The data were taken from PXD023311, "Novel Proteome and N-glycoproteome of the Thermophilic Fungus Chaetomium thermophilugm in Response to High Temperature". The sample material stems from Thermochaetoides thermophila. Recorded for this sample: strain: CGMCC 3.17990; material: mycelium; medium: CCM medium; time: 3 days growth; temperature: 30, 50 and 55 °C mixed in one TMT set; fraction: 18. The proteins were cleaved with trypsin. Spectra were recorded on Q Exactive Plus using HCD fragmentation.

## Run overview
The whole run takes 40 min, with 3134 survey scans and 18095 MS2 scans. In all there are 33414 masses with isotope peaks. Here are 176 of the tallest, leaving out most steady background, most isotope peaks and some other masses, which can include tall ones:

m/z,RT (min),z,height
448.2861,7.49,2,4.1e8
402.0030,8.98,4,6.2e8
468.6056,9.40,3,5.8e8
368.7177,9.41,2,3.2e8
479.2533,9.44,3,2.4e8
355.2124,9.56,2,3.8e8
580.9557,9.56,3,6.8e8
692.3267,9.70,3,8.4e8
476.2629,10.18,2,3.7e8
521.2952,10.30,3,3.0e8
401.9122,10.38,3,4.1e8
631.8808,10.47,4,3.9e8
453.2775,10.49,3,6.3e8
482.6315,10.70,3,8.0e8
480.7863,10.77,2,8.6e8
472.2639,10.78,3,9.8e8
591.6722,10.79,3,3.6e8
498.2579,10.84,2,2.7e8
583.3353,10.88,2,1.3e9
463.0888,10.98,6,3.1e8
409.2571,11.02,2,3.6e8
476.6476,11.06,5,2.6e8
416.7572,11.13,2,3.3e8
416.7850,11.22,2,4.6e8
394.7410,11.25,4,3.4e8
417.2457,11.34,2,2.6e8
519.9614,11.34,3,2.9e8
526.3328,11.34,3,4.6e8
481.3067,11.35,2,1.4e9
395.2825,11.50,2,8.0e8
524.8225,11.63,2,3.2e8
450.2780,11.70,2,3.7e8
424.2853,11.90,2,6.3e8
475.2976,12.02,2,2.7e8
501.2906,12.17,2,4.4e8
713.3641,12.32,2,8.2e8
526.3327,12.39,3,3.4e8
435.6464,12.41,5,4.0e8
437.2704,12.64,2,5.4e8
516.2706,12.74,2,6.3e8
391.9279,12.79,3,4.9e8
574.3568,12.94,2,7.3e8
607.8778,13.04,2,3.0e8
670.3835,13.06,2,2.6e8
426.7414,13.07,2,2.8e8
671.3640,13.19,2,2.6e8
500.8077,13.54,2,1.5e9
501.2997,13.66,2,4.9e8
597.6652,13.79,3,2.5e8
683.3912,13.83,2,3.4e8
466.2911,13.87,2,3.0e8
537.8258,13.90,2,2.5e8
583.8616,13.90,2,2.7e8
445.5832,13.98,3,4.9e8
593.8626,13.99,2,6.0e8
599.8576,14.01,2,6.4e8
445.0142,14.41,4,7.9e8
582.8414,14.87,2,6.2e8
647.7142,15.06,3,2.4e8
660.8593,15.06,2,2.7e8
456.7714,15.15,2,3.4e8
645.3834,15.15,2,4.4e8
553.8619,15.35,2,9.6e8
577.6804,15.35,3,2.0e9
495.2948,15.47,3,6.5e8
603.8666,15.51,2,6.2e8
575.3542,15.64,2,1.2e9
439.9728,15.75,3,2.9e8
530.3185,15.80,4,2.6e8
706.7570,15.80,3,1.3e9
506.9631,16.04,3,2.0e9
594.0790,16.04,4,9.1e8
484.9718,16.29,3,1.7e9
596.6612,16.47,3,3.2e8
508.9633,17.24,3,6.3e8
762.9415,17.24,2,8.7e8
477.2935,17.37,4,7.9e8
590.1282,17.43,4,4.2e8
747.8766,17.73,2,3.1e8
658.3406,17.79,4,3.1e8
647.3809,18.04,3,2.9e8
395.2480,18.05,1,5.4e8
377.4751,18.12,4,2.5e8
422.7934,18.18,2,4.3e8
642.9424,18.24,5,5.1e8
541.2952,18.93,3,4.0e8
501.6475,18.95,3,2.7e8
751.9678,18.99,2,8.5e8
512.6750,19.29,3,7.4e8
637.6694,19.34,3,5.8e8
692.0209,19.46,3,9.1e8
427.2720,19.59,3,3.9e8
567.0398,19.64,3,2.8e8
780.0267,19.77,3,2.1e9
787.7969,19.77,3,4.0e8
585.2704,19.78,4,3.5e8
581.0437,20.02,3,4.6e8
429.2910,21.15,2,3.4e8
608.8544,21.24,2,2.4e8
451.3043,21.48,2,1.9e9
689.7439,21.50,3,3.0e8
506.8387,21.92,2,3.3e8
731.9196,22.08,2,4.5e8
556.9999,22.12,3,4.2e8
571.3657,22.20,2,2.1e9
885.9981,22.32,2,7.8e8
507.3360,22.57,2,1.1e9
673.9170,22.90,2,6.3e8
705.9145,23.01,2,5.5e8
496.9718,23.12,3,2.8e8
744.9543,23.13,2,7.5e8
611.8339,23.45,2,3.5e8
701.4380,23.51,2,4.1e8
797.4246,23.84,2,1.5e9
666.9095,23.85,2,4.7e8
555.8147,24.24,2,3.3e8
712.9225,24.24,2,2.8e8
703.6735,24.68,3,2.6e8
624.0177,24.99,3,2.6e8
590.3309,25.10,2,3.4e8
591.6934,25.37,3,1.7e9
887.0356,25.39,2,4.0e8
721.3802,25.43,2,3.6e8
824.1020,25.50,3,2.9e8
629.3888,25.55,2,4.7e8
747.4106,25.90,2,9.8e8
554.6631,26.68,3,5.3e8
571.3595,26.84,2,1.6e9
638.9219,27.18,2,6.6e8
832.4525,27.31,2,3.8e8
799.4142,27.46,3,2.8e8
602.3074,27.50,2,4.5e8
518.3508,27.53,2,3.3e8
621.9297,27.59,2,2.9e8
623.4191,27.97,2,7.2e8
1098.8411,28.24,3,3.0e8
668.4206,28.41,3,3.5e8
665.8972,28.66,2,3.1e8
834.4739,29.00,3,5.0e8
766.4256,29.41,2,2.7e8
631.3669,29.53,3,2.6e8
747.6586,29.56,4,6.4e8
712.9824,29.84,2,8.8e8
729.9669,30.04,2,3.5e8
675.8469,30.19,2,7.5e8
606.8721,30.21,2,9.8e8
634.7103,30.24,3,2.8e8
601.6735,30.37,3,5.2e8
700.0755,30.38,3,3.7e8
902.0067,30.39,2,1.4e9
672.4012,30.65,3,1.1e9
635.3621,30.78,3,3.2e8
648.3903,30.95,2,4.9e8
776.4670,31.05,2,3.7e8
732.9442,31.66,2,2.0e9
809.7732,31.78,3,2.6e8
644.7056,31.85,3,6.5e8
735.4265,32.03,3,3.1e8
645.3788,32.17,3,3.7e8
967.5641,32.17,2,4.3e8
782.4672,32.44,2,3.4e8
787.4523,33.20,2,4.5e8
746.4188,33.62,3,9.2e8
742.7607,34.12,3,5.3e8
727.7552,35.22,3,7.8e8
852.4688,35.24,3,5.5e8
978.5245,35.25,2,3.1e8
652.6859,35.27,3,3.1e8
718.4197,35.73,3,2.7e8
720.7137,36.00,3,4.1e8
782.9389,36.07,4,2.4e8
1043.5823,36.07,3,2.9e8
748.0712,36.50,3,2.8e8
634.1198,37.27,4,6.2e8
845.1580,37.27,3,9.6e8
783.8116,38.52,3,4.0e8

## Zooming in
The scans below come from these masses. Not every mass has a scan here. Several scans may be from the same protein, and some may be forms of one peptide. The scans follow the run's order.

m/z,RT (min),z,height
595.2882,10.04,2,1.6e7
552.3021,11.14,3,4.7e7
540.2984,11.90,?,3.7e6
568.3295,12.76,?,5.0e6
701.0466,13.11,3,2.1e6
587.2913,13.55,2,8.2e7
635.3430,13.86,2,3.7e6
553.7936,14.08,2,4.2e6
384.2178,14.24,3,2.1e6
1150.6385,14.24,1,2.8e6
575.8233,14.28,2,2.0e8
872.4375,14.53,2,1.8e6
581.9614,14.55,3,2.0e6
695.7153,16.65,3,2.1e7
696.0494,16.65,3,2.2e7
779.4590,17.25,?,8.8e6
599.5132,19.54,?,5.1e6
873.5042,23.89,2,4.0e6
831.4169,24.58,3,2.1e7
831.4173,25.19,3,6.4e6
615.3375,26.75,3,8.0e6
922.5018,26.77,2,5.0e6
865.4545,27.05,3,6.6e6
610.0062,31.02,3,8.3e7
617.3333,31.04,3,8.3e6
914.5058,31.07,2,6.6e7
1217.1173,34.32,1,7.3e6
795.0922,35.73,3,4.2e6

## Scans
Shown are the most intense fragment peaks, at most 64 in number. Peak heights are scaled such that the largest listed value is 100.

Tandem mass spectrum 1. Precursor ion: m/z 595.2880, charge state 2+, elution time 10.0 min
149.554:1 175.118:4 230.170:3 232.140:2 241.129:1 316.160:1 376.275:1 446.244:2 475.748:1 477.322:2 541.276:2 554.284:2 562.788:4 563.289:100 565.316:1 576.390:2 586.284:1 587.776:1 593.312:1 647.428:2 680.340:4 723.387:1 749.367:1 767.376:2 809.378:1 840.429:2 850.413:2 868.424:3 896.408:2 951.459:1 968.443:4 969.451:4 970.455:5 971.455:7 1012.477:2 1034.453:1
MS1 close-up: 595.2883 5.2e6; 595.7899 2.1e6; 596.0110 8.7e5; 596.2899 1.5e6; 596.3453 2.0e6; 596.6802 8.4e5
Top candidate: [+229.1629]-SEFSSTM[+15.9949]R (confidence 90%)
Source protein: 2-oxoisovalerate dehydrogenase subunit alpha (CTHT_0043530, G0S8V2, Chaetomium thermophilum)
Assigned peaks: 175.118 y1, 230.170 whole tag, 446.244 b2, 563.289 parent-CH4SO²⁺, 565.316 a3, 586.284 parent-H2O²⁺, 593.312 b3, 680.340 b4, 749.367 b5-H2O, 767.376 b5, 809.378 y7-CH4SO, 840.429 a6, 850.413 b6-H2O, 868.424 b6, 951.459 b7-CH4SO

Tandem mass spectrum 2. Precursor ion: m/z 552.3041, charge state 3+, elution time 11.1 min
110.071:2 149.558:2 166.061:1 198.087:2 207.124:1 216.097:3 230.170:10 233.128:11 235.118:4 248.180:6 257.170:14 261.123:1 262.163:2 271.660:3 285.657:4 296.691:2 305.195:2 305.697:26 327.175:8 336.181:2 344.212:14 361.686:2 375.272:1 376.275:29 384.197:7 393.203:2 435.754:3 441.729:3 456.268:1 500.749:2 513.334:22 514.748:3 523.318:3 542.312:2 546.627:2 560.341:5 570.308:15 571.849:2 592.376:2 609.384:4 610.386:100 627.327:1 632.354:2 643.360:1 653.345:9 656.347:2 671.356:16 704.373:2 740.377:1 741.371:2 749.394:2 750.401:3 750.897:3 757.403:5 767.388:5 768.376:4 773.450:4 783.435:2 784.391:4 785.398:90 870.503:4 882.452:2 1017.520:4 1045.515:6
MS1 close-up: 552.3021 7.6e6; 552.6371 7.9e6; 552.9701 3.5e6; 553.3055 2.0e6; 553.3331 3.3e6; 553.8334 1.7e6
Top candidate: [+229.1629]-NPETNPYPHK[+229.1629] (confidence 99%)
Source protein: Probable lysine--tRNA ligase, cytoplasmic (CTHT_0044380, G0S934, Chaetomium thermophilum)
Assigned peaks: 110.071 immonium H, 198.087 TN-H2O internal, 207.124 PH-CO internal, 216.097 TN internal, 230.170 whole tag, 233.128 PY-CO internal, 235.118 PH internal, 257.170 y2²⁺, 261.123 PY internal, 305.697 y3²⁺, 344.212 b1, 376.275 y1, 435.754 y5²⁺, 513.334 y2, 542.312 a3, 546.627 parent-NH3³⁺, 570.308 b3, 592.376 y3-H2O, 610.386 y3, 643.360 a4, 653.345 b4-H2O, 656.347 y9²⁺, 671.356 b4, 757.403 a5, 767.388 b5-H2O, 768.376 b5-NH3, 773.450 y4, 785.398 b5, 870.503 y5, 882.452 b6, 1017.520 a7, 1045.515 b7

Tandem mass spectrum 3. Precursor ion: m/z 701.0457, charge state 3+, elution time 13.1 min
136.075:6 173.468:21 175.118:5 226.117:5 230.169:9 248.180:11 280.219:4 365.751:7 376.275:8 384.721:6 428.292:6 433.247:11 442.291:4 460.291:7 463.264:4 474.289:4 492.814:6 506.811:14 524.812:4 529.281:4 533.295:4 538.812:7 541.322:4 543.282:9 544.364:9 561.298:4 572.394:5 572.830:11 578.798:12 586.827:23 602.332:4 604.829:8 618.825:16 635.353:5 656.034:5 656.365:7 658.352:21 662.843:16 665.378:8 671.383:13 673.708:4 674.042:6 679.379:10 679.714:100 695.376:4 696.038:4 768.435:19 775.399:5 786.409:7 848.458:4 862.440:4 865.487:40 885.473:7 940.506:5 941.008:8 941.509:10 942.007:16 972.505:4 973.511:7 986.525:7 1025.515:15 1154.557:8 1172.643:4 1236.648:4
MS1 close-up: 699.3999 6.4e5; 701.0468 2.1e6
Top candidate: [+229.1629]-K[+229.1629]M[+15.9949]NVEC[+57.0215]PPPLTNAR (confidence 90%)
Source protein: Probable lysine--tRNA ligase, cytoplasmic (CTHT_0044380, G0S934, Chaetomium thermophilum)
Assigned peaks: 175.118 y1, 230.169 whole tag, 384.721 y7²⁺, 433.247 y8²⁺, 474.289 b4²⁺, 538.812 b5²⁺, 618.825 b6²⁺, 658.352 b7-H2O²⁺, 671.383 y6, 679.714 parent-CH4SO³⁺, 695.376 parent-NH3³⁺, 768.435 y7, 848.458 y8-NH3, 865.487 y8, 1025.515 y9, 1154.557 y10, 1172.643 b6-CH4SO, 1236.648 b6

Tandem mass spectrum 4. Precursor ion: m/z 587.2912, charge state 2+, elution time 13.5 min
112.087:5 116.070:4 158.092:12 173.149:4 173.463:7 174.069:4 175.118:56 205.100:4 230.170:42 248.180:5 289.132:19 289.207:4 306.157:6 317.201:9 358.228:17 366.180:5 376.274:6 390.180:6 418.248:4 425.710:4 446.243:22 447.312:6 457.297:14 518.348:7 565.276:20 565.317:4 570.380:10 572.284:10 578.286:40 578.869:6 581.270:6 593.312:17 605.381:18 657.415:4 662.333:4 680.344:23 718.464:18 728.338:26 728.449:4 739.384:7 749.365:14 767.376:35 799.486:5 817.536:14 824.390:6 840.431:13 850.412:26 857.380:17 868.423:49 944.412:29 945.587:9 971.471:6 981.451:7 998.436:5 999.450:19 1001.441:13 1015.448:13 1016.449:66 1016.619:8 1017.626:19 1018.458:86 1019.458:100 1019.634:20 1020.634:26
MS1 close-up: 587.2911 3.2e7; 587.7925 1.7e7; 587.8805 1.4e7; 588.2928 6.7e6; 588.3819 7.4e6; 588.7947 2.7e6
Against scan 1, the neutral mass is about 15.99 Da lighter. The peaks in common include that scan's b2, b3, b4, b5, b6 and y1.
Top candidate: [+229.1629]-SEFSSTMR (confidence 99%)
Source protein: 2-oxoisovalerate dehydrogenase subunit alpha (CTHT_0043530, G0S8V2, Chaetomium thermophilum)
Assigned peaks: 112.087 immonium R-NH3, 158.092 y1-NH3, 175.118 y1, 230.170 whole tag, 289.132 y2-NH3, 289.207 a1, 306.157 y2, 317.201 b1, 390.180 y3-NH3, 418.248 a2, 446.243 b2, 565.317 a3, 578.286 parent-H2O²⁺, 581.270 y5, 593.312 b3, 662.333 b4-H2O, 680.344 b4, 728.338 y6, 739.384 a5, 749.365 b5-H2O, 767.376 b5, 840.431 a6, 850.412 b6-H2O, 857.380 y7, 868.423 b6, 981.451 b7-H2O
Apparently also in the isolation window: [+229.1629]-QVISAAK[+229.1629] (2+, m/z 587.88): 376.274 y1, 447.312 y2, 457.297 b2, 518.348 y3, 570.380 b3, 605.381 y4, 657.415 b4, 718.464 y5, 728.449 b5, 799.486 b6, 817.536 y6

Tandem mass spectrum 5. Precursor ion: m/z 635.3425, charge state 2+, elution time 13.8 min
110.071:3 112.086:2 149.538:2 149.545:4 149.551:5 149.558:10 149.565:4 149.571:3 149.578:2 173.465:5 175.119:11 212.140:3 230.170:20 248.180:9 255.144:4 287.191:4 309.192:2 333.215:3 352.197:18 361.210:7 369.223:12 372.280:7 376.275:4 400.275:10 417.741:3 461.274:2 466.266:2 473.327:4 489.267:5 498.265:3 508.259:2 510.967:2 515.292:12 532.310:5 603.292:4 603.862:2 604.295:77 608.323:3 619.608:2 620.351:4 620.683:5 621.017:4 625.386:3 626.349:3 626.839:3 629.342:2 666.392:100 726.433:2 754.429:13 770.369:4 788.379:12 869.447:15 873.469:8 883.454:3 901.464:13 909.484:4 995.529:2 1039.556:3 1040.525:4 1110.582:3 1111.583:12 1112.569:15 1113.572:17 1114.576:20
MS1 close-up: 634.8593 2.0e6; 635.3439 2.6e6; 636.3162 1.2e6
Top candidate: [+229.1629]-MQDPSIPPR (confidence 99%)
Source protein: 2-oxoisovalerate dehydrogenase subunit alpha (CTHT_0043530, G0S8V2, Chaetomium thermophilum)
Assigned peaks: 112.086 immonium R-NH3, 175.119 y1, 230.170 whole tag, 255.144 y2-NH3, 333.215 a1, 352.197 y3-NH3, 361.210 b1, 369.223 y3, 461.274 a2, 489.267 b2, 604.295 b3, 666.392 y6, 770.369 b5-H2O, 788.379 b5, 873.469 a6, 883.454 b6-H2O, 901.464 b6, 909.484 y8

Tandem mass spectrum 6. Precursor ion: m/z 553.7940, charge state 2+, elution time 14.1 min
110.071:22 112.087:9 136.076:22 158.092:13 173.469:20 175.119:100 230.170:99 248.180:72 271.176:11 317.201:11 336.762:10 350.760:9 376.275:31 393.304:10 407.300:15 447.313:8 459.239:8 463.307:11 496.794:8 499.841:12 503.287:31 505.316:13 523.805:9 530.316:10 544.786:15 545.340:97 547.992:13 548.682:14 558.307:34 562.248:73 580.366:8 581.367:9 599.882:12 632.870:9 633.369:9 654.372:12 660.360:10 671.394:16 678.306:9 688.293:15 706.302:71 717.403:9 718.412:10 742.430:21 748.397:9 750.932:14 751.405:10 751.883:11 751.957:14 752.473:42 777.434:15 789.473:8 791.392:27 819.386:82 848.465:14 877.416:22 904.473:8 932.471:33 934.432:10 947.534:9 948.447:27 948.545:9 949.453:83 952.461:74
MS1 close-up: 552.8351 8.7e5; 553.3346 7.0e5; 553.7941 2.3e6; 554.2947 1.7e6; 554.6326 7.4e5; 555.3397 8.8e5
Top candidate: [+229.1629]-GC[+57.0215]DGSLLR (confidence 99%)
Source protein: Copper-exporting ATPase-like protein (CTHT_0043360, G0S8T9, Chaetomium thermophilum)
Assigned peaks: 112.087 immonium R-NH3, 158.092 y1-NH3, 175.119 y1, 230.170 whole tag, 271.176 y2-NH3, 544.786 parent-H2O²⁺, 545.340 y5, 562.248 b3, 660.360 y6, 678.306 a5, 688.293 b5-H2O, 706.302 b5, 791.392 a6, 819.386 b6, 904.473 a7, 932.471 b7

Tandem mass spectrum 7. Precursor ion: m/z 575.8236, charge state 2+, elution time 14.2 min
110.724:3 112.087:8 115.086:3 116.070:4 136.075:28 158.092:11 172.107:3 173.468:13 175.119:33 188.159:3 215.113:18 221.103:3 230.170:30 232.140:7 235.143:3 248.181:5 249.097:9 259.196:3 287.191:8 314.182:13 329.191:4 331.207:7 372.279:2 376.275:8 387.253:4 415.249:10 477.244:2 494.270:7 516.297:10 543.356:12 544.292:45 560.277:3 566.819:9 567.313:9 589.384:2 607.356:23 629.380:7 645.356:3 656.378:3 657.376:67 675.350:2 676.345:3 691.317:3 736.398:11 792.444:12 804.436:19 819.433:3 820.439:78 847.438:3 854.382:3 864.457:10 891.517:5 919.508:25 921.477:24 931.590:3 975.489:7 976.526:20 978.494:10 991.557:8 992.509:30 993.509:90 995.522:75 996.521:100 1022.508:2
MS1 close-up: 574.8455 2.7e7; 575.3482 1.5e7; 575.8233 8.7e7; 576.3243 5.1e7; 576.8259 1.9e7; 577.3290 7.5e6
Top candidate: [+229.1629]-GQELYVGR (confidence 99%)
Source protein: Polyadenylate-binding protein (CTHT_0042990, G0SAP2, Chaetomium thermophilum)
Assigned peaks: 112.087 immonium R-NH3, 136.075 immonium Y, 158.092 y1-NH3, 175.119 y1, 215.113 y2-NH3, 230.170 whole tag, 232.140 y2, 259.196 a1, 287.191 b1, 314.182 y3-NH3, 331.207 y3, 387.253 a2, 415.249 b2, 477.244 y4-NH3, 494.270 y4, 516.297 a3, 544.292 b3, 566.819 parent-H2O²⁺, 567.313 parent-NH3²⁺, 607.356 y5, 629.380 a4, 657.376 b4, 736.398 y6, 792.444 a5, 820.439 b5, 864.457 y7, 891.517 a6, 919.508 b6, 976.526 b7

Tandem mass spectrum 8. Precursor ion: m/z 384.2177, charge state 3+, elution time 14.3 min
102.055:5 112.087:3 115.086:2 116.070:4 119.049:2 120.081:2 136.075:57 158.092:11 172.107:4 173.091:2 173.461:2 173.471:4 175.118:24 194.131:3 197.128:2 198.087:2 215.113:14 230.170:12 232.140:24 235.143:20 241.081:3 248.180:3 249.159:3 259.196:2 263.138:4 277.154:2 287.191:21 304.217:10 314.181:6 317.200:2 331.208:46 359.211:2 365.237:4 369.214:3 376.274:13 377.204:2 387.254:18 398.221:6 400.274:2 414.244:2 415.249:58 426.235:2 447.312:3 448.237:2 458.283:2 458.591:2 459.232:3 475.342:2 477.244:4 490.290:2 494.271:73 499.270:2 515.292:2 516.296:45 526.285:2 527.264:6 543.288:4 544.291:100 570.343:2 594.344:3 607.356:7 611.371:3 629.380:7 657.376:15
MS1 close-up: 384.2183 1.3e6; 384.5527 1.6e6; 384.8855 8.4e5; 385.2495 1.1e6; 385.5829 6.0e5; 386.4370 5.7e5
The same neutral mass as scan 7, in a different charge state and at about the same time. Recurring here: that scan's b2, b3, b4, y1, y2, y3, y4 and y5.
Top candidate: [+229.1629]-GQELYVGR (confidence 99%)
Source protein: Polyadenylate-binding protein (CTHT_0042990, G0SAP2, Chaetomium thermophilum)
Assigned peaks: 102.055 immonium E, 112.087 immonium R-NH3, 136.075 immonium Y, 158.092 y1-NH3, 175.118 y1, 215.113 y2-NH3, 230.170 whole tag, 232.140 y2, 235.143 YV-CO internal, 249.159 LY-CO internal, 259.196 a1, 263.138 YV internal, 277.154 LY internal, 287.191 b1, 314.181 y3-NH3, 331.208 y3, 387.254 a2, 398.221 b2-NH3, 415.249 b2, 477.244 y4-NH3, 494.271 y4, 516.296 a3, 526.285 b3-H2O, 527.264 b3-NH3, 544.291 b3, 607.356 y5, 629.380 a4, 657.376 b4

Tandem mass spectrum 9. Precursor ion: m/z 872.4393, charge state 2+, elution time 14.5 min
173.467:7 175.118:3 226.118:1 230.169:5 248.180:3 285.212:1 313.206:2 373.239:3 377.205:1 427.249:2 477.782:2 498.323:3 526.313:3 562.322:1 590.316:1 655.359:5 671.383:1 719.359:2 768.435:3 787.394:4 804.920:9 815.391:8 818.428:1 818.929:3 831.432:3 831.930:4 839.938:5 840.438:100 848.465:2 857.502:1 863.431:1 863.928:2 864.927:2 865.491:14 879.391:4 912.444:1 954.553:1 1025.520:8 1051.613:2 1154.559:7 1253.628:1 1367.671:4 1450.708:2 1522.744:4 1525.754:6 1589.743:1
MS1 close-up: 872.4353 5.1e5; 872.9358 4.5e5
Compared with scan 3, this peptide measures about 357.25 Da lighter. Shared peaks include that scan's y1, y6, y7, y8, y9 and y10. Shifted by that mass: that scan's b6 to 879.391 (b5 here).
Top candidate: [+229.1629]-M[+15.9949]NVEC[+57.0215]PPPLTNAR (confidence 99%)
Source protein: Probable lysine--tRNA ligase, cytoplasmic (CTHT_0044380, G0S934, Chaetomium thermophilum)
Assigned peaks: 175.118 y1, 230.169 whole tag, 377.205 b1, 427.249 b2-CH4SO, 562.322 a3, 590.316 b3, 655.359 b4-CH4SO, 671.383 y6, 719.359 b4, 768.435 y7, 815.391 b5-CH4SO, 840.438 parent-CH4SO²⁺, 848.465 y8-NH3, 863.431 parent-H2O²⁺, 863.928 parent-NH3²⁺, 865.491 y8, 879.391 b5, 912.444 b6-CH4SO, 1025.520 y9, 1154.559 y10, 1253.628 y11, 1367.671 y12

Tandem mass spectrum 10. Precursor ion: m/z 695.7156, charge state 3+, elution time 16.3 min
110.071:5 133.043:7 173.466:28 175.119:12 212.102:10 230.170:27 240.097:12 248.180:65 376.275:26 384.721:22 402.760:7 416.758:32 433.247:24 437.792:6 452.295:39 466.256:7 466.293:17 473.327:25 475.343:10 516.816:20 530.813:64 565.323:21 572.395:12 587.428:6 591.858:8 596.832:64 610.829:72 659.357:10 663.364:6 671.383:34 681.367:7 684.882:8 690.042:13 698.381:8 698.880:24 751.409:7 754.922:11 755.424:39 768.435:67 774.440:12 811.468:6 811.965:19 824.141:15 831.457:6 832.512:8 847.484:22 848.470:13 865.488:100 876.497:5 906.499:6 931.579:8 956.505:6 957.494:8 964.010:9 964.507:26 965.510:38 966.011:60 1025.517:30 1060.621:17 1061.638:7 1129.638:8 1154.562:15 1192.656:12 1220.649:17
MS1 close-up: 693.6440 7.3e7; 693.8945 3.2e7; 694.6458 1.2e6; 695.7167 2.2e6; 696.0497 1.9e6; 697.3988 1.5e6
Compared with scan 3, the neutral mass is about 15.99 Da lighter. The peaks in common include scan 3's y1, y6, y7, y7²⁺, y8, y8²⁺, y9 and y10. Moved by the same mass, divided by the ion's charge: that scan's b4²⁺ to 466.293, b5²⁺ to 530.813, b6 to 1220.649, b6²⁺ to 610.829.
Top candidate: [+229.1629]-K[+229.1629]MNVEC[+57.0215]PPPLTNAR (confidence 99%)
Source protein: Probable lysine--tRNA ligase, cytoplasmic (CTHT_0044380, G0S934, Chaetomium thermophilum)
Assigned peaks: 133.043 immonium C(cam), 175.119 y1, 230.170 whole tag, 384.721 y7²⁺, 416.758 b3²⁺, 433.247 y8²⁺, 466.293 b4²⁺, 530.813 b5²⁺, 587.428 b1, 610.829 b6²⁺, 659.357 b7²⁺, 671.383 y6, 690.042 parent-NH3³⁺, 698.880 b8-H2O²⁺, 751.409 y7-NH3, 768.435 y7, 832.512 b3, 847.484 y8-H2O, 865.488 y8, 931.579 b4, 1025.517 y9, 1060.621 b5, 1154.562 y10, 1192.656 a6, 1220.649 b6

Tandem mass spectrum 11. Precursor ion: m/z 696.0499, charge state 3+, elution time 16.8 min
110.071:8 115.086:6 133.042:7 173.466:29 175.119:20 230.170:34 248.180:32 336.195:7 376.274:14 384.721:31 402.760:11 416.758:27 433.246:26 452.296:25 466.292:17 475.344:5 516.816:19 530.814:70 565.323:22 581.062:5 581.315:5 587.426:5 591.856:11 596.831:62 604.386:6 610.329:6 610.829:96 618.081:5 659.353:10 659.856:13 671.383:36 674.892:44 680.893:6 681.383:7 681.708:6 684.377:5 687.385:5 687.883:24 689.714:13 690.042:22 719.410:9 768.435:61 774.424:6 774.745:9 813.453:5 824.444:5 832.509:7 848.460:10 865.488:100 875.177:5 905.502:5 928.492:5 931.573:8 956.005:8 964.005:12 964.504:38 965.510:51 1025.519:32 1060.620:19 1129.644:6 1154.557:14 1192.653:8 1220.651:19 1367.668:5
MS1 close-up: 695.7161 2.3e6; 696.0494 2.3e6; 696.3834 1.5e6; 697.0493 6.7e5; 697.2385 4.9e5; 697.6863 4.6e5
Top candidate: [+229.1629]-K[+229.1629]MNVEC[+57.0215]PPPLTNAR with an M+1 precursor (confidence 99%)
Source protein: Probable lysine--tRNA ligase, cytoplasmic (CTHT_0044380, G0S934, Chaetomium thermophilum)
Assigned peaks: 133.042 immonium C(cam), 175.119 y1, 230.170 whole tag, 336.195 y6²⁺, 384.721 y7²⁺, 416.758 b3²⁺, 433.246 y8²⁺, 466.292 b4²⁺, 530.814 b5²⁺, 587.426 b1, 610.829 b6²⁺, 659.353 b7²⁺, 659.856 b7²⁺+i, 671.383 y6, 689.714 parent-H2O³⁺, 690.042 parent-NH3³⁺, 768.435 y7, 832.509 b3, 848.460 y8-NH3, 865.488 y8, 931.573 b4, 956.005 b13²⁺, 1025.519 y9, 1060.620 b5, 1154.557 y10, 1192.653 a6, 1220.651 b6, 1367.668 y12

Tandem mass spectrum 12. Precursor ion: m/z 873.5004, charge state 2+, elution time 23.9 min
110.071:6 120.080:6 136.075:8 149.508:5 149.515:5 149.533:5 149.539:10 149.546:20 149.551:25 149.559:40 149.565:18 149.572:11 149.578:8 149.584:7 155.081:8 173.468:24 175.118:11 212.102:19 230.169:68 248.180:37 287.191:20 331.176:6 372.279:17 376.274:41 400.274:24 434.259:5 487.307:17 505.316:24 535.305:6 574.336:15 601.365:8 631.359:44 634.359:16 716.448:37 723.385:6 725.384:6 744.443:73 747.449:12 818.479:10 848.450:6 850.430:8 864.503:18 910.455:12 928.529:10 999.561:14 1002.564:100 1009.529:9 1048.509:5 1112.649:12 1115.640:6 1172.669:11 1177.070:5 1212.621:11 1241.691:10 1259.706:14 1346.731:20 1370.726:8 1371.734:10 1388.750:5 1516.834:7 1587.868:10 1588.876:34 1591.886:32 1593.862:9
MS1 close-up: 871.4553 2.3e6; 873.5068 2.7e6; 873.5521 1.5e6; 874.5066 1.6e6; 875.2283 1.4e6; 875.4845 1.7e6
Top candidate: [+229.1629]-GISSGLPSALEEK[+229.1629] (confidence 99%)
Source protein: Uncharacterized protein (CTHT_0003120, G0RZI9, Chaetomium thermophilum)
Assigned peaks: 230.169 whole tag, 287.191 b1, 372.279 a2, 376.274 y1, 400.274 b2, 487.307 b3, 505.316 y2, 574.336 b4, 631.359 b5, 634.359 y3, 716.448 a6, 744.443 b6, 747.449 y4, 818.479 y5, 864.503 parent-H2O²⁺, 928.529 b8, 999.561 b9, 1002.564 y7, 1112.649 b10, 1115.640 y8, 1172.669 y9, 1241.691 b11, 1259.706 y10, 1346.731 y11, 1370.726 b12, 1371.734 b12+i

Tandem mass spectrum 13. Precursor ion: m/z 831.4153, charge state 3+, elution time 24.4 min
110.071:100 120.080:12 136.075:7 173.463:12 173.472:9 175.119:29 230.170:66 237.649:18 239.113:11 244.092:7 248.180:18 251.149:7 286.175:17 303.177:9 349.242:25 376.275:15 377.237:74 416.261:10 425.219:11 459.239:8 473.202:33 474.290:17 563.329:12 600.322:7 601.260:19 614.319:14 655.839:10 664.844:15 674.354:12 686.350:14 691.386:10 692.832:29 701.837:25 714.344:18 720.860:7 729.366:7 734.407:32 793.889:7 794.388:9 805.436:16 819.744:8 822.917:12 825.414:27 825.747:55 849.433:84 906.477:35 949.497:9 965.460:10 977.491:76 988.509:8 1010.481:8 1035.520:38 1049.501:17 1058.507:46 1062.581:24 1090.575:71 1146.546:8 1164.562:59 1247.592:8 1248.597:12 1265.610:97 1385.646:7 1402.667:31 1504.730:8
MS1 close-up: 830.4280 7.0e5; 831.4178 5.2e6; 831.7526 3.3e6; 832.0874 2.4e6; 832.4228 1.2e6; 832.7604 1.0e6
Top candidate: [+229.1629]-FPPYDQLHTEETNQFLQR (confidence 99%)
Source protein: Probable lysine--tRNA ligase, cytoplasmic (CTHT_0044380, G0S934, Chaetomium thermophilum)
Assigned peaks: 110.071 immonium H, 120.080 immonium F, 136.075 immonium Y, 175.119 y1, 230.170 whole tag, 239.113 HT internal, 244.092 DQ internal, 251.149 LH internal, 303.177 y2, 349.242 a1, 377.237 b1, 416.261 y3, 473.202 PPYD internal, 474.290 b2, 563.329 y4, 601.260 PPYDQ internal, 614.319 b8²⁺, 655.839 b9-H2O²⁺, 664.844 b9²⁺, 691.386 y5, 692.832 y11-H2O²⁺, 701.837 y11²⁺, 714.344 PPYDQL internal, 729.366 b10²⁺, 734.407 b4, 793.889 b11²⁺, 794.388 b11²⁺+i, 805.436 y6, 825.414 parent-H2O³⁺, 825.747 parent-NH3³⁺, 849.433 b5, 906.477 y7, 949.497 a6, 965.460 b14²⁺, 977.491 b6, 1035.520 y8, 1049.501 y17-H2O²⁺, 1058.507 y17²⁺, 1062.581 a7, 1090.575 b7, 1146.546 y9-H2O, 1164.562 y9, 1247.592 y10-H2O, 1248.597 y10-H2O+i, 1265.610 y10, 1385.646 y11-NH3, 1402.667 y11

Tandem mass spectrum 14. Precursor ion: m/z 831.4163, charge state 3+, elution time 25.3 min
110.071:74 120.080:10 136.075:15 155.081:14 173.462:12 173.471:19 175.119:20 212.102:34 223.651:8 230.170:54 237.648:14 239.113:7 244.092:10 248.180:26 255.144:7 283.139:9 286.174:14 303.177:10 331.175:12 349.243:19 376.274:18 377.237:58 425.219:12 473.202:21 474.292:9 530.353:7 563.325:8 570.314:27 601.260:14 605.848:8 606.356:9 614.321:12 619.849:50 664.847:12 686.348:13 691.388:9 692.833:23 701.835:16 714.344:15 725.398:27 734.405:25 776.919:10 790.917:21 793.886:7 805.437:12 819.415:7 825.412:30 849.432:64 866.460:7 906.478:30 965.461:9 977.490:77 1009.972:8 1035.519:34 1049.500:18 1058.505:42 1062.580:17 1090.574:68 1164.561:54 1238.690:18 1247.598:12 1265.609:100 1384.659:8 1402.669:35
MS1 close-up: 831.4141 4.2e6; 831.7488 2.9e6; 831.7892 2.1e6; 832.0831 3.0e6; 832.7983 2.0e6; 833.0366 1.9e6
The same precursor as scan 13. Recurring here: that scan's y6, y7, y8, y9, y10, y11, y11²⁺ and y17²⁺.
Top candidate: [+229.1629]-FPPYDQLHTEETNQFLQR (confidence 99%)
Source protein: Probable lysine--tRNA ligase, cytoplasmic (CTHT_0044380, G0S934, Chaetomium thermophilum)
Assigned peaks: 110.071 immonium H, 120.080 immonium F, 136.075 immonium Y, 175.119 y1, 230.170 whole tag, 239.113 HT internal, 244.092 DQ internal, 303.177 y2, 349.243 a1, 377.237 b1, 473.202 PPYD internal, 474.292 b2, 563.325 y4, 601.260 PPYDQ internal, 614.321 b8²⁺, 664.847 b9²⁺, 691.388 y5, 692.833 y11-H2O²⁺, 701.835 y11²⁺, 714.344 PPYDQL internal, 734.405 b4, 793.886 b11²⁺, 805.437 y6, 825.412 parent-H2O³⁺, 849.432 b5, 906.478 y7, 965.461 b14²⁺, 977.490 b6, 1009.972 y16²⁺, 1035.519 y8, 1049.500 y17-H2O²⁺, 1058.505 y17²⁺, 1062.580 a7, 1090.574 b7, 1164.561 y9, 1247.598 y10-H2O, 1265.609 y10, 1384.659 y11-H2O, 1402.669 y11

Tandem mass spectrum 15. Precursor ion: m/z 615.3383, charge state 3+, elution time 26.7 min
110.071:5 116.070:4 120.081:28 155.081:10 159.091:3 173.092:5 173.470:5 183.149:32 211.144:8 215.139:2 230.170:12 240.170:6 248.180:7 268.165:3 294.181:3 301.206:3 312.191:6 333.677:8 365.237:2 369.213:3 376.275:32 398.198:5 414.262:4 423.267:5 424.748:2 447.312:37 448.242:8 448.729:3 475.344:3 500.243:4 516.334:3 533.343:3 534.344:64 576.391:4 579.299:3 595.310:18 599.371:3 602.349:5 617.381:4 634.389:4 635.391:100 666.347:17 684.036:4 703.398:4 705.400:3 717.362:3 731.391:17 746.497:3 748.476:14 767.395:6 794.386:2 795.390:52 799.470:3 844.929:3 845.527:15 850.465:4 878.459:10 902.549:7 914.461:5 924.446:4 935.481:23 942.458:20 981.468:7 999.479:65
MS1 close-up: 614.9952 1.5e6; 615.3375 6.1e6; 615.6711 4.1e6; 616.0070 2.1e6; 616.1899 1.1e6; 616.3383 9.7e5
Top candidate: [+229.1629]-AM[+15.9949]FAEFGPITSAK[+229.1629] (confidence 99%)
Source protein: Polyadenylate-binding protein (CTHT_0042990, G0SAP2, Chaetomium thermophilum)
Assigned peaks: 120.081 immonium F, 155.081 GP internal, 183.149 PI-CO internal, 211.144 PI internal, 215.139 IT internal, 230.170 whole tag, 268.165 GPI internal, 294.181 PIT-H2O internal, 301.206 b1, 312.191 PIT internal, 369.213 GPIT internal, 376.275 y1, 414.262 y6-H2O²⁺, 423.267 y6²⁺, 447.312 y2, 448.242 b2, 516.334 y3-H2O, 534.344 y3, 595.310 b3, 602.349 b4-CH4SO, 617.381 y4-H2O, 635.391 y4, 666.347 b4, 731.391 b5-CH4SO, 748.476 y5, 767.395 a5, 795.390 b5, 845.527 y6, 878.459 b6-CH4SO, 902.549 y7, 914.461 a6, 924.446 b6-H2O, 935.481 b7-CH4SO, 942.458 b6, 981.468 b7-H2O, 999.479 b7

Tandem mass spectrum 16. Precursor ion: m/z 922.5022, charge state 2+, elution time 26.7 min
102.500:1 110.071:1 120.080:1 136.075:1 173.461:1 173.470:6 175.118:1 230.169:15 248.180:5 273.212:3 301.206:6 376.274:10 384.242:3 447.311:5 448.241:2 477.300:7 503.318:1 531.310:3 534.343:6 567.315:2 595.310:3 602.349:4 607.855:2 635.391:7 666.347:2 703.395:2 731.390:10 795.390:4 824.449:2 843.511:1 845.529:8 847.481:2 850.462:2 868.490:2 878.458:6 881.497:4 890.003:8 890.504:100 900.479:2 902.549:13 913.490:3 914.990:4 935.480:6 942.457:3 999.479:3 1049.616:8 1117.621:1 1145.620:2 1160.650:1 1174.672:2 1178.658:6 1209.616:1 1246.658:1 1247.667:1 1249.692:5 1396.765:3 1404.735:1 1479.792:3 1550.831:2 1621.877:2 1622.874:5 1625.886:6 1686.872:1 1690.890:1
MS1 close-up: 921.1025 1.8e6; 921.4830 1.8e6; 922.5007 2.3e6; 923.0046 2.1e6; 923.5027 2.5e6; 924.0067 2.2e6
Same neutral mass as scan 15, in a different charge state and at about the same time. The peaks in common include scan 15's b6, b7, y1, y2, y3, y4, y6 and y7.
Top candidate: [+229.1629]-AM[+15.9949]FAEFGPITSAK[+229.1629] (confidence 99%)
Source protein: Polyadenylate-binding protein (CTHT_0042990, G0SAP2, Chaetomium thermophilum)
Assigned peaks: 120.080 immonium F, 230.169 whole tag, 273.212 a1, 301.206 b1, 376.274 y1, 384.242 b2-CH4SO, 447.311 y2, 448.241 b2, 531.310 b3-CH4SO, 534.343 y3, 567.315 a3, 595.310 b3, 602.349 b4-CH4SO, 635.391 y4, 666.347 b4, 731.390 b5-CH4SO, 795.390 b5, 845.529 y6, 878.458 b6-CH4SO, 890.504 parent-CH4SO²⁺, 902.549 y7, 913.490 parent-H2O²⁺, 935.480 b7-CH4SO, 942.457 b6, 999.479 b7, 1049.616 y8, 1145.620 b9-CH4SO, 1160.650 y9-H2O, 1178.658 y9, 1209.616 b9, 1246.658 b10-CH4SO, 1247.667 b10-CH4SO+i, 1249.692 y10, 1396.765 y11, 1404.735 b12-CH4SO, 1479.792 y12-CH4SO

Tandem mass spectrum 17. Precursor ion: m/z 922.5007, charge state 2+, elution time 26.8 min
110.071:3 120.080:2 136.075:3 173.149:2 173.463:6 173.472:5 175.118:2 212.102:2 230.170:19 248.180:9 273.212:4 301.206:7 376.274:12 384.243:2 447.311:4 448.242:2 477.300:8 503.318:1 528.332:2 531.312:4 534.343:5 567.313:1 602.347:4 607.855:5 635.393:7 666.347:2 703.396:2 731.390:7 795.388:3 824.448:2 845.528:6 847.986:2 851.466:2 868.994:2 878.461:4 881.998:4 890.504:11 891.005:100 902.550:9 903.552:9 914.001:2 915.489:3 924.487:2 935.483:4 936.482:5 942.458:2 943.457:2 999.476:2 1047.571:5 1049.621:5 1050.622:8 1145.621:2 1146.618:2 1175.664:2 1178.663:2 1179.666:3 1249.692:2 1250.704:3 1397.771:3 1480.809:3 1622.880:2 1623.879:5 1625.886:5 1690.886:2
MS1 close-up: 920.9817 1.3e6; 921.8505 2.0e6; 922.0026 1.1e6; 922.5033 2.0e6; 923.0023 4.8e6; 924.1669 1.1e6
The same precursor as scan 16 and at about the same time. Shared peaks include scan 16's y2, y3, y4, y6, y7, y8, y9 and y10.
Top candidate: [+229.1629]-AM[+15.9949]FAEFGPITSAK[+229.1629] (confidence 99%)
Source protein: Polyadenylate-binding protein (CTHT_0042990, G0SAP2, Chaetomium thermophilum)
Assigned peaks: 120.080 immonium F, 230.170 whole tag, 273.212 a1, 301.206 b1, 376.274 y1, 384.243 b2-CH4SO, 447.311 y2, 448.242 b2, 531.312 b3-CH4SO, 534.343 y3, 567.313 a3, 602.347 b4-CH4SO, 635.393 y4, 666.347 b4, 731.390 b5-CH4SO, 795.388 b5, 845.528 y6, 878.461 b6-CH4SO, 890.504 parent-CH4SO²⁺, 902.550 y7, 903.552 y7+i, 935.483 b7-CH4SO, 936.482 b7-CH4SO+i, 942.458 b6, 999.476 b7, 1049.621 y8, 1145.621 b9-CH4SO, 1146.618 b9-CH4SO+i, 1178.663 y9, 1179.666 y9+i, 1249.692 y10

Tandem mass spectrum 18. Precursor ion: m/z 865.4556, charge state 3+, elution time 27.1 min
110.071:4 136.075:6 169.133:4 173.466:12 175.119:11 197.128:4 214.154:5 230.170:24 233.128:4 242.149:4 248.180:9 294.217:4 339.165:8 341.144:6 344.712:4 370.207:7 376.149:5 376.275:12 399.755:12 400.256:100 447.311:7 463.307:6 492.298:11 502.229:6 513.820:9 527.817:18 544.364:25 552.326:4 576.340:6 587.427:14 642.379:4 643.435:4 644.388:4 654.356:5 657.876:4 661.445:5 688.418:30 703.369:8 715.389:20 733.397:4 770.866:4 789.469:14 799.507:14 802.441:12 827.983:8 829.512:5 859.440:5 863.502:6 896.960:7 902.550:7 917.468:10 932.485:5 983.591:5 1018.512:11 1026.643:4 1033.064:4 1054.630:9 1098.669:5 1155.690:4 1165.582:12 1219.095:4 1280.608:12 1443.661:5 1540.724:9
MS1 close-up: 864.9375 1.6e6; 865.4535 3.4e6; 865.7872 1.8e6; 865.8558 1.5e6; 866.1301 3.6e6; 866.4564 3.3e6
Top candidate: [+229.1629]-K[+229.1629]PDPSAPYDFTDVTQALDR (confidence 99%)
Source protein: Ribosome recycling factor domain-containing protein (CTHT_0057350, G0SCI5, Chaetomium thermophilum)
Assigned peaks: 136.075 immonium Y, 175.119 y1, 230.170 whole tag, 294.217 b1²⁺, 376.149 PYD internal, 400.256 b3²⁺, 492.298 b5²⁺, 527.817 b6²⁺, 576.340 b7²⁺, 587.427 b1, 657.876 b8²⁺, 703.369 y6, 715.389 b9²⁺, 770.866 y13²⁺, 799.507 b3, 802.441 y7, 896.960 b12²⁺, 917.468 y8, 983.591 b5, 1018.512 y9, 1054.630 b6, 1165.582 y10, 1280.608 y11, 1443.661 y12, 1540.724 y13

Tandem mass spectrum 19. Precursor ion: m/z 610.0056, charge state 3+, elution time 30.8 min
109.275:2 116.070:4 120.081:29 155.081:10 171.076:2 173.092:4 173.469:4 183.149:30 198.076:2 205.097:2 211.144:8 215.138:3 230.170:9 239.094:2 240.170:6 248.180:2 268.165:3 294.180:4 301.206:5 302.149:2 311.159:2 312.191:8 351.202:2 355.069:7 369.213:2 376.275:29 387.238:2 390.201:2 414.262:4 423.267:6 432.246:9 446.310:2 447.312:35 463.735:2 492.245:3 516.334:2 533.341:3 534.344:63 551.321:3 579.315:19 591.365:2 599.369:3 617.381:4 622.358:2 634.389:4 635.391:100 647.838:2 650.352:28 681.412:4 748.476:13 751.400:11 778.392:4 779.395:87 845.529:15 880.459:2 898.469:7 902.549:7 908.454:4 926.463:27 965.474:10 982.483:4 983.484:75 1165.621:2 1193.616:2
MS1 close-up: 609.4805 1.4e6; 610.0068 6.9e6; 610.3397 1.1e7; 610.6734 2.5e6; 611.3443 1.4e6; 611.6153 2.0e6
Relative to scan 17, this peptide measures about 15.99 Da lighter. The peaks in common include scan 17's b1, y1, y2, y3, y4, y6 and y7. Shifted by that mass: that scan's b2 to 432.246, b4 to 650.352, b5 to 779.395, b6 to 926.463, b7 to 983.484.
Top candidate: [+229.1629]-AMFAEFGPITSAK[+229.1629] (confidence 99%)
Source protein: Polyadenylate-binding protein (CTHT_0042990, G0SAP2, Chaetomium thermophilum)
Assigned peaks: 120.081 immonium F, 155.081 GP internal, 183.149 PI-CO internal, 205.097 FG internal, 211.144 PI internal, 215.138 IT internal, 230.170 whole tag, 268.165 GPI internal, 294.180 PIT-H2O internal, 301.206 b1, 302.149 FGP internal, 312.191 PIT internal, 369.213 GPIT internal, 376.275 y1, 414.262 y6-H2O²⁺, 423.267 y6²⁺, 432.246 b2, 447.312 y2, 516.334 y3-H2O, 534.344 y3, 551.321 a3, 579.315 b3, 617.381 y4-H2O, 622.358 a4, 635.391 y4, 650.352 b4, 748.476 y5, 751.400 a5, 779.395 b5, 845.529 y6, 898.469 a6, 902.549 y7, 908.454 b6-H2O, 926.463 b6, 965.474 b7-H2O, 983.484 b7, 1165.621 a9, 1193.616 b9

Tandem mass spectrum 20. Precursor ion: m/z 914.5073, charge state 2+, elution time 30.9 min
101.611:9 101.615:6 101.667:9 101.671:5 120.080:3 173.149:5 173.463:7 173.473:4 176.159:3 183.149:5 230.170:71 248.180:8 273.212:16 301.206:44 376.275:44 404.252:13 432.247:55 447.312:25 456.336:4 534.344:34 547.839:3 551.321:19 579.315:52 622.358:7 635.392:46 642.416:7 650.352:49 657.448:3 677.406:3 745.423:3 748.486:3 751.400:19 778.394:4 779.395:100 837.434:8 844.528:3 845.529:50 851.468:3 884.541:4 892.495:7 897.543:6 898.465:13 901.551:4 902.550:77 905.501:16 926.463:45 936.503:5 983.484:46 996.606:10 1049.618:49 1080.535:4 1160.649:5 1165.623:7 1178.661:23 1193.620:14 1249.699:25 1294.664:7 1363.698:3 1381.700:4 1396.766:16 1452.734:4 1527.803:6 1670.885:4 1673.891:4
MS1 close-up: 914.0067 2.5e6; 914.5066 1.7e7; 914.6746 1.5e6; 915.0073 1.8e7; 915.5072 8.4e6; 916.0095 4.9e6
The same neutral mass as scan 19, in a different charge state and at about the same time. Shared peaks include that scan's b7, b9, y1, y2, y3, y4, y6 and y7.
Top candidate: [+229.1629]-AMFAEFGPITSAK[+229.1629] (confidence 99%)
Source protein: Polyadenylate-binding protein (CTHT_0042990, G0SAP2, Chaetomium thermophilum)
Assigned peaks: 120.080 immonium F, 230.170 whole tag, 273.212 a1, 301.206 b1, 376.275 y1, 404.252 a2, 432.247 b2, 447.312 y2, 534.344 y3, 551.321 a3, 579.315 b3, 622.358 a4, 635.392 y4, 650.352 b4, 751.400 a5, 779.395 b5, 845.529 y6, 884.541 y7-H2O, 898.465 a6, 902.550 y7, 905.501 parent-H2O²⁺, 926.463 b6, 983.484 b7, 1049.618 y8, 1080.535 b8, 1160.649 y9-H2O, 1165.623 a9, 1178.661 y9, 1193.620 b9, 1249.699 y10, 1294.664 b10, 1363.698 b11-H2O, 1381.700 b11, 1396.766 y11, 1452.734 b12, 1527.803 y12

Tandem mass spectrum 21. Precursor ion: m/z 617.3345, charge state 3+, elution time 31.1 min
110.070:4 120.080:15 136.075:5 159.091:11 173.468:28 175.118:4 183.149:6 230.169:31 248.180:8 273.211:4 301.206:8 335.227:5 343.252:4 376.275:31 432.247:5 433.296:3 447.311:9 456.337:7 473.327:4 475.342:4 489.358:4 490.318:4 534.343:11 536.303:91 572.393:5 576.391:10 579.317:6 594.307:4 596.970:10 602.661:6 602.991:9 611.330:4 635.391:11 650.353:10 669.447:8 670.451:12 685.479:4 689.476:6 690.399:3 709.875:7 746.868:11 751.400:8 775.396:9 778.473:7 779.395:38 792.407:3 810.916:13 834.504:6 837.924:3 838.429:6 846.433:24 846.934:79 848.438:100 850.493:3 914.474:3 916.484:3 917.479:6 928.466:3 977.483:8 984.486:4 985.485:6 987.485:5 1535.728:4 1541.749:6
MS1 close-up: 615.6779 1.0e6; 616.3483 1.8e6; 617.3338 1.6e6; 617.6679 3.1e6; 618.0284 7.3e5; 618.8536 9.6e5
Top candidate: unidentified

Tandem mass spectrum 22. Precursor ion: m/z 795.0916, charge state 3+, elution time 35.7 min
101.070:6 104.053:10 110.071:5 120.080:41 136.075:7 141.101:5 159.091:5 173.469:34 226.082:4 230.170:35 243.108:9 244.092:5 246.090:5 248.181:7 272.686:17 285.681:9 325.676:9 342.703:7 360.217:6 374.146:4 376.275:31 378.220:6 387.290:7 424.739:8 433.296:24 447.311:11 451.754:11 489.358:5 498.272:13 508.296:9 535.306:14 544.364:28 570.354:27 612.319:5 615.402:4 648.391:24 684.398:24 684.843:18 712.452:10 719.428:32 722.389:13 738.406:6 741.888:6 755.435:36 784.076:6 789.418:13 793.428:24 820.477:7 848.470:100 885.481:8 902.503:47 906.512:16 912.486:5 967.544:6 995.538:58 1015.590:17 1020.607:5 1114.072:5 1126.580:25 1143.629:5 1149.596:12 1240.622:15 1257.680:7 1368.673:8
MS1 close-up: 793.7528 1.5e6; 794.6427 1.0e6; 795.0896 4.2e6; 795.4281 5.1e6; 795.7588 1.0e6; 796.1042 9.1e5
Top candidate: [+229.1629]-GFTLAEFMNQLFANH[+57.0215]K[+229.1629] (confidence 90%)
Source protein: 2-oxoisovalerate dehydrogenase subunit alpha (CTHT_0043530, G0S8V2, Chaetomium thermophilum)
Assigned peaks: 101.070 immonium Q, 104.053 immonium M, 110.071 immonium H, 120.080 immonium F, 230.170 whole tag, 243.108 NQ internal, 246.090 MN internal, 285.681 y2²⁺, 342.703 y3²⁺, 374.146 MNQ internal, 376.275 y1, 378.220 y4²⁺, 451.754 y5²⁺, 508.296 y6²⁺, 535.306 b3, 570.354 y2, 648.391 b4, 684.398 y3, 719.428 b5, 738.406 y4-NH3, 755.435 y4, 789.418 parent-NH3³⁺, 820.477 a6, 848.470 b6, 885.481 y5-NH3, 902.503 y5, 967.544 a7, 995.538 b7, 1015.590 y6, 1126.580 b8, 1240.622 b9, 1257.680 y8, 1368.673 b10

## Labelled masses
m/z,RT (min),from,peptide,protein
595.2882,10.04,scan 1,[+229.1629]-SEFSSTM[+15.9949]R,2-oxoisovalerate dehydrogenase subunit alpha (G0S8V2)
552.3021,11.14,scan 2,[+229.1629]-NPETNPYPHK[+229.1629],"Probable lysine--tRNA ligase, cytoplasmic (G0S934)"
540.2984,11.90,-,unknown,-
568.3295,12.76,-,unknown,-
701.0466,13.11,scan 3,[+229.1629]-K[+229.1629]M[+15.9949]NVEC[+57.0215]PPPLTNAR,"Probable lysine--tRNA ligase, cytoplasmic (G0S934)"
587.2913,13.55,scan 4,[+229.1629]-SEFSSTMR,2-oxoisovalerate dehydrogenase subunit alpha (G0S8V2)
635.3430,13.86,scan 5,[+229.1629]-MQDPSIPPR,2-oxoisovalerate dehydrogenase subunit alpha (G0S8V2)
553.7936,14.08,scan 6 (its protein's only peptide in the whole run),[+229.1629]-GC[+57.0215]DGSLLR,Copper-exporting ATPase-like protein (G0S8T9) (rests on one peptide)
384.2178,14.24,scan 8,[+229.1629]-GQELYVGR,Polyadenylate-binding protein (G0SAP2)
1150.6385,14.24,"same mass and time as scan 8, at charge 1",[+229.1629]-GQELYVGR,Polyadenylate-binding protein (G0SAP2)
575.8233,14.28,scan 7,[+229.1629]-GQELYVGR,Polyadenylate-binding protein (G0SAP2)
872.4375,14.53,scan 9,[+229.1629]-M[+15.9949]NVEC[+57.0215]PPPLTNAR,"Probable lysine--tRNA ligase, cytoplasmic (G0S934)"
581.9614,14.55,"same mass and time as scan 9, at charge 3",[+229.1629]-M[+15.9949]NVEC[+57.0215]PPPLTNAR,"Probable lysine--tRNA ligase, cytoplasmic (G0S934)"
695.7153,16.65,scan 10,[+229.1629]-K[+229.1629]MNVEC[+57.0215]PPPLTNAR,"Probable lysine--tRNA ligase, cytoplasmic (G0S934)"
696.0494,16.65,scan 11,[+229.1629]-K[+229.1629]MNVEC[+57.0215]PPPLTNAR with an M+1 precursor,"Probable lysine--tRNA ligase, cytoplasmic (G0S934)"
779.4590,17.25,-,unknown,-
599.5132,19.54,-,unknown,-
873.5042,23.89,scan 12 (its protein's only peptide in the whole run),[+229.1629]-GISSGLPSALEEK[+229.1629],Uncharacterized protein (G0RZI9) (rests on one peptide)
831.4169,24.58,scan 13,[+229.1629]-FPPYDQLHTEETNQFLQR,"Probable lysine--tRNA ligase, cytoplasmic (G0S934)"
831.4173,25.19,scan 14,[+229.1629]-FPPYDQLHTEETNQFLQR,"Probable lysine--tRNA ligase, cytoplasmic (G0S934)"
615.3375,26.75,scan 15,[+229.1629]-AM[+15.9949]FAEFGPITSAK[+229.1629],Polyadenylate-binding protein (G0SAP2)
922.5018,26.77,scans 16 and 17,[+229.1629]-AM[+15.9949]FAEFGPITSAK[+229.1629],Polyadenylate-binding protein (G0SAP2)
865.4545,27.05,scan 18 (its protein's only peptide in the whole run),[+229.1629]-K[+229.1629]PDPSAPYDFTDVTQALDR,Ribosome recycling factor domain-containing protein (G0SCI5) (rests on one peptide)
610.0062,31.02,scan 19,[+229.1629]-AMFAEFGPITSAK[+229.1629],Polyadenylate-binding protein (G0SAP2)
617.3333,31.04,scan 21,unknown,-
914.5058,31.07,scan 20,[+229.1629]-AMFAEFGPITSAK[+229.1629],Polyadenylate-binding protein (G0SAP2)
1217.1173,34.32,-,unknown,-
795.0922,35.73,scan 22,[+229.1629]-GFTLAEFMNQLFANH[+57.0215]K[+229.1629],2-oxoisovalerate dehydrogenase subunit alpha (G0S8V2)

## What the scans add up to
- Scans 1, 4, 5 and 22: 3 peptides of 2-oxoisovalerate dehydrogenase subunit alpha (CTHT_0043530, G0S8V2, Chaetomium thermophilum). These scans cover residues 64-71, 173-188 and 233-241 of its 508 residues.
- Scans 2, 3, 9, 10, 11, 13 and 14: 4 peptides of Probable lysine--tRNA ligase, cytoplasmic (CTHT_0044380, G0S934, Chaetomium thermophilum). These scans cover residues 103-112, 425-442 and 446-459 of its 656 residues.
- Scans 7, 8, 15, 16, 17, 19 and 20: 2 peptides of Polyadenylate-binding protein (CTHT_0042990, G0SAP2, Chaetomium thermophilum). These scans cover residues 316-323 and 370-382 of its 777 residues.